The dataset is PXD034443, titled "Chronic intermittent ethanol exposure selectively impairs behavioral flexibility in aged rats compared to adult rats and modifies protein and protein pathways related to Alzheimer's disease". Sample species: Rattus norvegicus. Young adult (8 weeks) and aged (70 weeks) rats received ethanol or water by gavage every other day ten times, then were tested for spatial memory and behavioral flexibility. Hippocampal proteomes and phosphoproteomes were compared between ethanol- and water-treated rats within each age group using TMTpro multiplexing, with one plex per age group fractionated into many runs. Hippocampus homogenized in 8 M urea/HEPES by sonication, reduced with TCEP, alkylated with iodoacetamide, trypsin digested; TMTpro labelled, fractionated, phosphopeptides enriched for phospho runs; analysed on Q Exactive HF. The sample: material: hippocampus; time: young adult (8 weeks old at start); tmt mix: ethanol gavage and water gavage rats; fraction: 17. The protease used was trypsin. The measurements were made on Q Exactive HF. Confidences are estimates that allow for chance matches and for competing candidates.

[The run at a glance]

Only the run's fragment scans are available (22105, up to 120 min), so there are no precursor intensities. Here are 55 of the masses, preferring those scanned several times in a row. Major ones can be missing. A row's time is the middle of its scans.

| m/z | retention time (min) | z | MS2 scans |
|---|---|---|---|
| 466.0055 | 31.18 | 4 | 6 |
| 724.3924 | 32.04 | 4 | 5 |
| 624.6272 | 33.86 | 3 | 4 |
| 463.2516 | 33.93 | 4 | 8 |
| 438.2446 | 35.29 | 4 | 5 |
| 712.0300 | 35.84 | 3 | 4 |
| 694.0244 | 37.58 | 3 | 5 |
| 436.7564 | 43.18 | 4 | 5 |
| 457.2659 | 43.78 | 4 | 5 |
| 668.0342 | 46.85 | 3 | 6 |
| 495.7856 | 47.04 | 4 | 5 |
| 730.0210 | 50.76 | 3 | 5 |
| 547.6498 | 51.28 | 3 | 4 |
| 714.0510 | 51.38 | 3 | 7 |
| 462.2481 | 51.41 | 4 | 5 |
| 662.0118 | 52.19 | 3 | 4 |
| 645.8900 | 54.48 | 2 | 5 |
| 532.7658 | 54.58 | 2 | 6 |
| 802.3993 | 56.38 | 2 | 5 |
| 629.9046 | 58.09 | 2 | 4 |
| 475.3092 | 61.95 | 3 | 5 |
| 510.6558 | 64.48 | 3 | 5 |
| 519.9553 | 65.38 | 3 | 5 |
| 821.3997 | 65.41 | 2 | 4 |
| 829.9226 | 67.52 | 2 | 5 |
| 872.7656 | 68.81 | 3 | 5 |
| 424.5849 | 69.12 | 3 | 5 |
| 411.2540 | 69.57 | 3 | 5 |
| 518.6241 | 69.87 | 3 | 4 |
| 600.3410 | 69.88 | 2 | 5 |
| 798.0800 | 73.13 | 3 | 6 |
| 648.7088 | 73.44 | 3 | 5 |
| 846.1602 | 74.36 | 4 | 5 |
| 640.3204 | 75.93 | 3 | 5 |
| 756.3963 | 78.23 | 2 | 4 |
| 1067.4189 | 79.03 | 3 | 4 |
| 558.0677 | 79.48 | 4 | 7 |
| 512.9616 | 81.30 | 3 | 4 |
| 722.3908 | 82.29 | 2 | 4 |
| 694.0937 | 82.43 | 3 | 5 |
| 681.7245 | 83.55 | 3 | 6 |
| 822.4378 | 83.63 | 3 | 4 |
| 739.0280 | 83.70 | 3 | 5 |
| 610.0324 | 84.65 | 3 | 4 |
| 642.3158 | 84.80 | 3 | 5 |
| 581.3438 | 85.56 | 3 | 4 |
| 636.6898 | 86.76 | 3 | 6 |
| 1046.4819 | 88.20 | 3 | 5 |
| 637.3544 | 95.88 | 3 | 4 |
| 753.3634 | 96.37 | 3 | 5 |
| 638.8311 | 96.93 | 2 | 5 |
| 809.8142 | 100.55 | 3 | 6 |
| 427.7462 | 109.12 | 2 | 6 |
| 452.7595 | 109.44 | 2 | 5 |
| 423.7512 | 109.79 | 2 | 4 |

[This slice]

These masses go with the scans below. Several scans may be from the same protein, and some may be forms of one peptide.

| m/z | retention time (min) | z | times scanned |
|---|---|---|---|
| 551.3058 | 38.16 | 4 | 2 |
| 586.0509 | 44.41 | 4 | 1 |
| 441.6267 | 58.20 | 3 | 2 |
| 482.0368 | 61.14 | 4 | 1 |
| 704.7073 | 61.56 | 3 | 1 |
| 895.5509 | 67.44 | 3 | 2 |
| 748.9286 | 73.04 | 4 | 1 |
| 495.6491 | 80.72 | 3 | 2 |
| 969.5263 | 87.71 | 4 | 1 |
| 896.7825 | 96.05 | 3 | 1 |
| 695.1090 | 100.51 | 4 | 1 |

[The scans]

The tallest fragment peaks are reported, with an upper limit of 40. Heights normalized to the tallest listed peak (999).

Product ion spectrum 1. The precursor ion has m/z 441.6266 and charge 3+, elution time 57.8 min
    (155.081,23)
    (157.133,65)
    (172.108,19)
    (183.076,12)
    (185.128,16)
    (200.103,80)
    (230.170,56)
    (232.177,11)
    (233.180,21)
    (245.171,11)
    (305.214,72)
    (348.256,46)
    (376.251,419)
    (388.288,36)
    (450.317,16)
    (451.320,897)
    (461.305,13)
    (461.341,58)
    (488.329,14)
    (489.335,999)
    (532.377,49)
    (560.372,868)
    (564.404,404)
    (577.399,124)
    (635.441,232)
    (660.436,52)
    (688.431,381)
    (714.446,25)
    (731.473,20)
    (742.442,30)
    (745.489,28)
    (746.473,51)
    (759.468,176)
Best candidate: (+304.21)-ALAQAIK(+304.21)
Estimated confidence: 0.65
Also possible: (+304.21)-ALAQALK(+304.21) - 0.35
The sequence fits with Ile and with Leu.
Source protein: Erythrocyte membrane protein band 4.1-like 3 (Epb41l3, A6KF70) (or a close relative)
Ions assigned, assuming the first:
- b2, 489.335
- y1, 451.320
- b3, 560.372
- b1, 376.251
- y2, 564.404
- b4, 688.431
- y3, 635.441
- b5, 759.468
- int(AQ), 200.103
- cleaved tag, 305.214
- int(LA-CO), 157.133
- a2, 461.341
- a4, 660.436
- y4-NH3, 746.473
- a3, 532.377
- a1, 348.256
- b5-NH3, 742.442
- y4-H2O, 745.489
- a5, 731.473
- int(AQ-CO), 172.108
- int(LA), 185.128

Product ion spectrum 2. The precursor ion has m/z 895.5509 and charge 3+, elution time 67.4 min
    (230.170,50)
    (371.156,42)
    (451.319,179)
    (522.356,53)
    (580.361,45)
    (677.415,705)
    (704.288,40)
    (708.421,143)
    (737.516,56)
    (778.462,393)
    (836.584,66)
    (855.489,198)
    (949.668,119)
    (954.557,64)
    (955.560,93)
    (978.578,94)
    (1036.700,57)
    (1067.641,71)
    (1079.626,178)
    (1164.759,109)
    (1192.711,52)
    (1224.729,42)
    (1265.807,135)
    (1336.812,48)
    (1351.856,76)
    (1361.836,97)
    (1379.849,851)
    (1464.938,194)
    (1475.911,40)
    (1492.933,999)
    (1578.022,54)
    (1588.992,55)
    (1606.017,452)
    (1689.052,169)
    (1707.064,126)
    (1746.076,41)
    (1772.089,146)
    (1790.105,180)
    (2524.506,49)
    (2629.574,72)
Best candidate: (+304.21)-K(+304.21)VISQTNLITTVTPEK(+304.21)
Estimated confidence: 0.99
Source protein: Erythrocyte membrane protein band 4.1-like 3 (Epb41l3, A6KF70)
Ions assigned:
- b8, 1492.933
- b7, 1379.849
- y3, 677.415
- b9, 1606.017
- y4, 778.462
- a8, 1464.938
- b11-H2O, 1790.105
- y1, 451.319
- y7, 1079.626
- b10-H2O, 1689.052
- b6, 1265.807
- b10, 1707.064
- b3, 949.668
- b5, 1164.759
- b7-H2O, 1361.836
- y6, 978.578
- a7, 1351.856
- b2, 836.584
- b4, 1036.700
- b1, 737.516
- b9-NH3, 1588.992
- a9, 1578.022
- y8, 1192.711
- y2, 580.361
- b8-NH3, 1475.911

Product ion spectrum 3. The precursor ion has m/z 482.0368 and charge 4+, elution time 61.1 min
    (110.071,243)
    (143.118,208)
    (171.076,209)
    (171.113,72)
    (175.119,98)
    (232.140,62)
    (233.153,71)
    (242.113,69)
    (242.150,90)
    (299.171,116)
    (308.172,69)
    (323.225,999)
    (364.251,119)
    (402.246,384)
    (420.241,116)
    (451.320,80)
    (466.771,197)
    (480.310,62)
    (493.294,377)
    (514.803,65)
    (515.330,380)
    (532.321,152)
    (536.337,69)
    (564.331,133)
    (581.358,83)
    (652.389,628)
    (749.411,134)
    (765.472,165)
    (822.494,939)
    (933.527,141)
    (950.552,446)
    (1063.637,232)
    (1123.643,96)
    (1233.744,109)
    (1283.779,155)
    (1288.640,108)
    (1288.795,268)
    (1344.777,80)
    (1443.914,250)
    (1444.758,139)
Best candidate: (+304.21)-TSAQGILQGLHLGLGR
Estimated confidence: 0.99
Source protein: Major facilitator superfamily domain-containing protein 6 (Mfsd6, A6INV8)
Ions assigned:
- y8, 822.494
- y6, 652.389
- y9, 950.552
- y4, 402.246
- y5, 515.330
- b2, 493.294
- immonium H, 110.071
- y10, 1063.637
- int(GI-CO), 143.118
- y7, 765.472
- y10^2, 532.321
- y9-NH3, 933.527
- b5, 749.411
- b3, 564.331
- int(QGI), 299.171
- y12, 1233.744
- y1, 175.119
- int(LQ), 242.150
- y13-NH3, 1344.777
- int(GI), 171.113
- a3, 536.337
- int(GLH), 308.172
- y2, 232.140

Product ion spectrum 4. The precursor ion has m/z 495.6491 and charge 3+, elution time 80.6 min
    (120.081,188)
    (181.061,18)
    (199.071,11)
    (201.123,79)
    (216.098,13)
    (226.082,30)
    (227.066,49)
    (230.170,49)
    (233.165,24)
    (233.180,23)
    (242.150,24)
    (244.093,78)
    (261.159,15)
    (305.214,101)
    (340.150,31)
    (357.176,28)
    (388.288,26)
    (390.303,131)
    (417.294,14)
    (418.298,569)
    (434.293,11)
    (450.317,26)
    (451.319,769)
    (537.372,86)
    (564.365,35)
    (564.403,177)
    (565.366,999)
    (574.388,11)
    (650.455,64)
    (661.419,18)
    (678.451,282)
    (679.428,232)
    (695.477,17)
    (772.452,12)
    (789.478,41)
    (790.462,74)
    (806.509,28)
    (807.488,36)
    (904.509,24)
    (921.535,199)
Best candidate: (+304.21)-IFLQDIK(+304.21)
Estimated confidence: 0.99
Source protein: Ferritin heavy chain (Fth1, P19132)
Ions assigned:
- b2, 565.366
- y1, 451.319
- b1, 418.298
- b3, 678.451
- y3, 679.428
- b5, 921.535
- immonium F, 120.081
- y2, 564.403
- a1, 390.303
- cleaved tag, 305.214
- a2, 537.372
- int(QD), 244.093
- y4-NH3, 790.462
- a3, 650.455
- b4-NH3, 789.478
- y4, 807.488
- int(LQD), 357.176
- b4, 806.509
- int(FL-CO), 233.165
- b5-NH3, 904.509
- int(LQ), 242.150
- y3-H2O, 661.419
- int(FL), 261.159
- int(QD-CO), 216.098
- y1-NH3, 434.293

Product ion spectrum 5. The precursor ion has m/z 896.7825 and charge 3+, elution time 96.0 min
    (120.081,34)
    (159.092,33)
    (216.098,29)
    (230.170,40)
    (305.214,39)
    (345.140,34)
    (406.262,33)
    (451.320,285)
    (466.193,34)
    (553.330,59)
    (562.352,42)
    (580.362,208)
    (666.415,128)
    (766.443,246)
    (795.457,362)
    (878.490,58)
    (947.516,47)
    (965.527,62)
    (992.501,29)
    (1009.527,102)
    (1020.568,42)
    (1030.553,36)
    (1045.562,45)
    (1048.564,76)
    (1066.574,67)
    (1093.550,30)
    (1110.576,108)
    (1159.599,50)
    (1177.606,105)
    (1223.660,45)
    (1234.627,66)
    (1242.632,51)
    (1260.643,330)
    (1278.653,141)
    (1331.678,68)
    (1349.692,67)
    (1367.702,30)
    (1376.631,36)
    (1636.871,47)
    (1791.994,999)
Best candidate: (+304.21)-TFLETS(+79.97)TETALTNEWEK(+304.21)
Estimated confidence: 0.55
Also possible: (+304.21)-TFLET(+79.97)STETALTNEWEK(+304.21) - 0.30; (+304.21)-TFLETST(+79.97)ETALTNEWEK(+304.21) - 0.10
The fragments leave the site open.
Source protein: Erythrocyte membrane protein band 4.1-like 3 (Epb41l3, A6KF70)
Ions assigned, assuming the first:
- b4, 795.457
- y1, 451.320
- y3, 766.443
- y2, 580.362
- b3, 666.415
- y6, 1110.576
- y5, 1009.527
- b7-H3PO4, 1066.574
- b6-H3PO4, 965.527
- b2, 553.330
- b5-H2O, 878.490
- y7, 1223.660
- y2-H2O, 562.352
- cleaved tag, 305.214
- b9-H2O, 1376.631
- immonium F, 120.081
- int(TNE), 345.140
- b1, 406.262
- immonium W, 159.092
- y6-NH3, 1093.550
- b10-H3PO4, 1367.702
- y5-NH3, 992.501
- int(TN), 216.098

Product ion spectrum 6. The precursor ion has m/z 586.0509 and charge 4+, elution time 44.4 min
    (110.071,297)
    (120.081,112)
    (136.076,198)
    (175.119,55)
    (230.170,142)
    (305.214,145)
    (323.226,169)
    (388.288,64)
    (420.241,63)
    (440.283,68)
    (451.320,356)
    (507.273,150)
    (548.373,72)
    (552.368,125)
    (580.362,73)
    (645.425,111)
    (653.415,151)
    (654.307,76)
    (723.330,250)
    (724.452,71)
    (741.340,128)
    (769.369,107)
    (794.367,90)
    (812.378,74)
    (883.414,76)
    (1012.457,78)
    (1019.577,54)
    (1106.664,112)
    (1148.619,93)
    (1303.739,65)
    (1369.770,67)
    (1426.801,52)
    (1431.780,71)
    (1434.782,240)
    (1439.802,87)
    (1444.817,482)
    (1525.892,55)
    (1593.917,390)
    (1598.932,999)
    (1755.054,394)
Best candidate: (+304.21)-DSM(+15.99)SAAEVGTGQYATTK(+304.21)
Estimated confidence: 0.99
Source protein: Erythrocyte membrane protein band 4.1-like 3 (Epb41l3, A6KF70)
Ions assigned:
- y1, 451.320
- b4-H2O, 723.330
- immonium Y, 136.076
- y3, 653.415
- b2, 507.273
- cleaved tag, 305.214
- b4, 741.340
- y2, 552.368
- b5-H2O, 794.367
- b7, 1012.457
- b6, 883.414
- b3, 654.307
- b5, 812.378
- y4, 724.452
- b1, 420.241

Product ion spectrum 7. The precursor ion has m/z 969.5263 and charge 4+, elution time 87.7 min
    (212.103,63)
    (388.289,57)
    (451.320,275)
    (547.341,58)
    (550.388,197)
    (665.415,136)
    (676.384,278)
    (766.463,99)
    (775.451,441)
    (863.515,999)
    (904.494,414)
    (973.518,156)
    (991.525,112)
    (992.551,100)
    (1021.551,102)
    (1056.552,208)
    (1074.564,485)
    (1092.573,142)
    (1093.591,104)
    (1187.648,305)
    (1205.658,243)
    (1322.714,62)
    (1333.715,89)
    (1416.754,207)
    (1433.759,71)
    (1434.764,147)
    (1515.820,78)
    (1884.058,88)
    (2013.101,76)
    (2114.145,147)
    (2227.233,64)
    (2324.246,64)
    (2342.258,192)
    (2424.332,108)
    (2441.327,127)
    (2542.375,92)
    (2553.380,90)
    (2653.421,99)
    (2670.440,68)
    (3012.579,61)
Best candidate: (+304.21)-LEEVESTLQTVDLTEK(+304.21)ETQTEPTDVK(+304.21)
Estimated confidence: 0.99
Source protein: Breast carcinoma-amplified sequence 1 homolog (Bcas1, Q3ZB98)
Ions assigned:
- y5, 863.515
- b7-H2O, 1074.564
- b4, 775.451
- b5, 904.494
- b8-H2O, 1187.648
- b3, 676.384
- y1, 451.320
- b8, 1205.658
- b10-H2O, 1416.754
- y2, 550.388
- y15, 2342.258
- b6-H2O, 973.518
- b10, 1434.764
- y13, 2114.145
- b7, 1092.573
- y3, 665.415
- y16, 2441.327
- b6, 991.525
- b16, 2424.332
- y6, 992.551
- y4, 766.463
- y18-NH3, 2653.421
- y17, 2542.375
- b17, 2553.380
- b9, 1333.715
- y11, 1884.058
- b11-H2O, 1515.820
- y12, 2013.101
- y18, 2670.440
- y15-H2O, 2324.246
- y14, 2227.233
- y9, 1322.714
- b21, 3012.579
- b2, 547.341

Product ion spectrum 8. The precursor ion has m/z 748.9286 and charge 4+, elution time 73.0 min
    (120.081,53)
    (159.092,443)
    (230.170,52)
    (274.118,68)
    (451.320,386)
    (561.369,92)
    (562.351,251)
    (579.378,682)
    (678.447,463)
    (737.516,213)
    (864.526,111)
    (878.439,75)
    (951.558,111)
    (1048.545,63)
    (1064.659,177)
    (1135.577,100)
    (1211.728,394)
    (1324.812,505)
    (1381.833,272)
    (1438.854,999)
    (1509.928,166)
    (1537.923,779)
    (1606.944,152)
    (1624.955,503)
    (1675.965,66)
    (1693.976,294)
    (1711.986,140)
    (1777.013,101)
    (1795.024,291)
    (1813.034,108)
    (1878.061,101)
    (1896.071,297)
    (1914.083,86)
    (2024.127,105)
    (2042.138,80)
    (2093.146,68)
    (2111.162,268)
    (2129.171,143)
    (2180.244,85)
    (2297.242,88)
Best candidate: (+304.21)-K(+304.21)PTEFIGGVSSTTQSWVQK(+304.21)
Estimated confidence: 0.99
Source protein: Erythrocyte membrane protein band 4.1-like 3 (Epb41l3, A6KF70)
Ions assigned:
- b8, 1438.854
- b9, 1537.923
- y2, 579.378
- b6, 1324.812
- b10, 1624.955
- y3, 678.447
- immonium W, 159.092
- b5, 1211.728
- y1, 451.320
- b13-H2O, 1896.071
- b11-H2O, 1693.976
- b12-H2O, 1795.024
- b7, 1381.833
- b15-H2O, 2111.162
- y2-NH3, 562.351
- b1, 737.516
- b4, 1064.659
- a9, 1509.928
- b10-H2O, 1606.944
- b15, 2129.171
- b11, 1711.986
- y4, 864.526
- y5, 951.558
- b12, 1813.034
- b14-H2O, 2024.127
- y2-H2O, 561.369
- b16-H2O, 2297.242
- b13, 1914.083
- b14, 2042.138
- int(SW), 274.118
- immonium F, 120.081

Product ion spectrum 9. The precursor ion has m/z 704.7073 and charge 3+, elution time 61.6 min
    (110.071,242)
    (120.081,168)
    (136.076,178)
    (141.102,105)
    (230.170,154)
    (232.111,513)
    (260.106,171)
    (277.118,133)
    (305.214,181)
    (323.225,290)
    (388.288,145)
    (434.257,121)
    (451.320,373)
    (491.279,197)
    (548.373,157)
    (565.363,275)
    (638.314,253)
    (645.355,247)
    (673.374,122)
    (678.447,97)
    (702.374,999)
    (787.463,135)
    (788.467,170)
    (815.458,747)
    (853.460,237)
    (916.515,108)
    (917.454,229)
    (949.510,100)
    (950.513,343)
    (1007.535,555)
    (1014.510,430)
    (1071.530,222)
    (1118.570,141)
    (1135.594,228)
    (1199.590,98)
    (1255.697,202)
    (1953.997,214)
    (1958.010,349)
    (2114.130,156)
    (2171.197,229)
Best candidate: (+304.21)-EGPGGIVQGPPM(+15.99)LEASPR
Estimated confidence: 0.90
Source protein: CDC42 effector protein (Rho GTPase binding) 4 (Predicted), isoform CRA_a (Cdc42ep4, A0A8I5Y758)
Ions assigned:
- b5, 702.374
- b6, 815.458
- b4, 645.355
- b2, 491.279
- cleaved tag, 305.214
- a6, 787.463
- b1, 434.257
- y9-CH4SO, 949.510

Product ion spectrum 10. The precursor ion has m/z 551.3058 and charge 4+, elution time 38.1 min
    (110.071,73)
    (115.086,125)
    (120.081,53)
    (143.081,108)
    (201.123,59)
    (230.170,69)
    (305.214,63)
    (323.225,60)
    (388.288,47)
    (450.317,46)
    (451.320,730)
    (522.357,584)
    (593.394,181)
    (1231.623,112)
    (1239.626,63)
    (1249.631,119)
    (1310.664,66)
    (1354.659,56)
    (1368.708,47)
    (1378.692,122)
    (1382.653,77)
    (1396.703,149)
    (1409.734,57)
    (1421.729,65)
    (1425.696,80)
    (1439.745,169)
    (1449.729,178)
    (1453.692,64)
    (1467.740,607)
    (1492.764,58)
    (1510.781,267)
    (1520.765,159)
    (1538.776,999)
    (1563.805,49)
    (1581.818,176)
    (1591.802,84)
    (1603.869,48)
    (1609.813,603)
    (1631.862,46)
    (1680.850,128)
Best candidate: EVSDK(+304.21)DRDFAAAAAK(+304.21)
Estimated confidence: 0.99
Source protein: Erythrocyte membrane protein band 4.1-like 3 (Epb41l3, A6KF70)
Ions assigned:
- b11, 1538.776
- y1, 451.320
- b10, 1467.740
- b12, 1609.813
- y2, 522.357
- a11, 1510.781
- y3, 593.394
- b10-H2O, 1449.729
- a12, 1581.818
- a10, 1439.745
- b11-H2O, 1520.765
- b9, 1396.703
- b13, 1680.850
- int(AA-CO), 115.086
- b9-H2O, 1378.692
- b8, 1249.631
- b8-H2O, 1231.623
- int(AA), 143.081
- b12-H2O, 1591.802
- cleaved tag, 305.214
- a2, 201.123
- immonium F, 120.081
- a9, 1368.708

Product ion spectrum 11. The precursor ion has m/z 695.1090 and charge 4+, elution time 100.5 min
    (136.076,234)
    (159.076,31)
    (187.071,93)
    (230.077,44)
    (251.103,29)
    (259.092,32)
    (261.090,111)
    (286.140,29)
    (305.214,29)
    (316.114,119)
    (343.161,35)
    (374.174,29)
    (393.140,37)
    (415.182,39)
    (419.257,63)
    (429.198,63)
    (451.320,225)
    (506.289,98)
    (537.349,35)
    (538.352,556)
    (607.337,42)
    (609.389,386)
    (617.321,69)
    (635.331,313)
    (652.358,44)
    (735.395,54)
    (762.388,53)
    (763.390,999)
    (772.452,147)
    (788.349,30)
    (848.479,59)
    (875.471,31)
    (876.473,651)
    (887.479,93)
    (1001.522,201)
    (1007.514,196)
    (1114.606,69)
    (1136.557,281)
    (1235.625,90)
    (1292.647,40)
Best candidate: (+304.21)-NSEQIMEVGEELINDYASK(+304.21)
Estimated confidence: 0.99
Source protein: ER membrane protein complex subunit 2 (Emc2, B0BNG0)
Ions assigned:
- b4, 763.390
- b5, 876.473
- y2, 538.352
- y3, 609.389
- b3, 635.331
- b7, 1136.557
- immonium Y, 136.076
- y1, 451.320
- y6, 1001.522
- b6, 1007.514
- y4, 772.452
- int(GEE), 316.114
- int(ME), 261.090
- b2, 506.289
- int(GE), 187.071
- y5, 887.479
- b8, 1235.625
- y7, 1114.606
- b3-H2O, 617.321
- b1, 419.257
- int(GEEL), 429.198
- a5, 848.479
- a4, 735.395
- int(ND), 230.077
- a3, 607.337
- b9, 1292.647
- int(EVGE), 415.182
- int(NDY), 393.140
- int(IND), 343.161
- int(EE), 259.092
- int(AS), 159.076
- int(IME), 374.174
- cleaved tag, 305.214
- int(EVG), 286.140

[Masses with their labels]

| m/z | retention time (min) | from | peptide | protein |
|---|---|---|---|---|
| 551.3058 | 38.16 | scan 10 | EVSDK(+304.21)DRDFAAAAAK(+304.21) | Epb41l3 |
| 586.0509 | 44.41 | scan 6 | (+304.21)-DSM(+15.99)SAAEVGTGQYATTK(+304.21) | Epb41l3 |
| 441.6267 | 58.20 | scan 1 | (+304.21)-ALAQAIK(+304.21) (I or L uncertain) | Epb41l3 (or a close relative) |
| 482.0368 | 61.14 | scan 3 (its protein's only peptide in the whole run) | (+304.21)-TSAQGILQGLHLGLGR | Mfsd6 (rests on one peptide) |
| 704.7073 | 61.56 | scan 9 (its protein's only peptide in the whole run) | (+304.21)-EGPGGIVQGPPM(+15.99)LEASPR | Cdc42ep4 (rests on one peptide) |
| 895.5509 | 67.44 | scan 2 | (+304.21)-K(+304.21)VISQTNLITTVTPEK(+304.21) | Epb41l3 |
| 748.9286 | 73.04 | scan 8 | (+304.21)-K(+304.21)PTEFIGGVSSTTQSWVQK(+304.21) | Epb41l3 |
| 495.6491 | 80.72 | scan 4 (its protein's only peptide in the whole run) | (+304.21)-IFLQDIK(+304.21) | Fth1 (rests on one peptide) |
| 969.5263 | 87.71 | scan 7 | (+304.21)-LEEVESTLQTVDLTEK(+304.21)ETQTEPTDVK(+304.21) | Bcas1 |
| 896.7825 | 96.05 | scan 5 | (+304.21)-TFLETS(+79.97)TETALTNEWEK(+304.21) (site uncertain) | Epb41l3 |
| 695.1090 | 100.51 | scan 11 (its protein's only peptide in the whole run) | (+304.21)-NSEQIMEVGEELINDYASK(+304.21) | Emc2 (rests on one peptide) |

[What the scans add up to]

- Scans 1, 2, 5, 6, 8 and 10: 6 peptides of Erythrocyte membrane protein band 4.1-like 3 (Epb41l3, A6KF70). These scans cover residues 64-78, 462-493, 757-773, 823-841 and 1070-1076 of its 1105 residues. 1 of the peptides could also come from a close relative.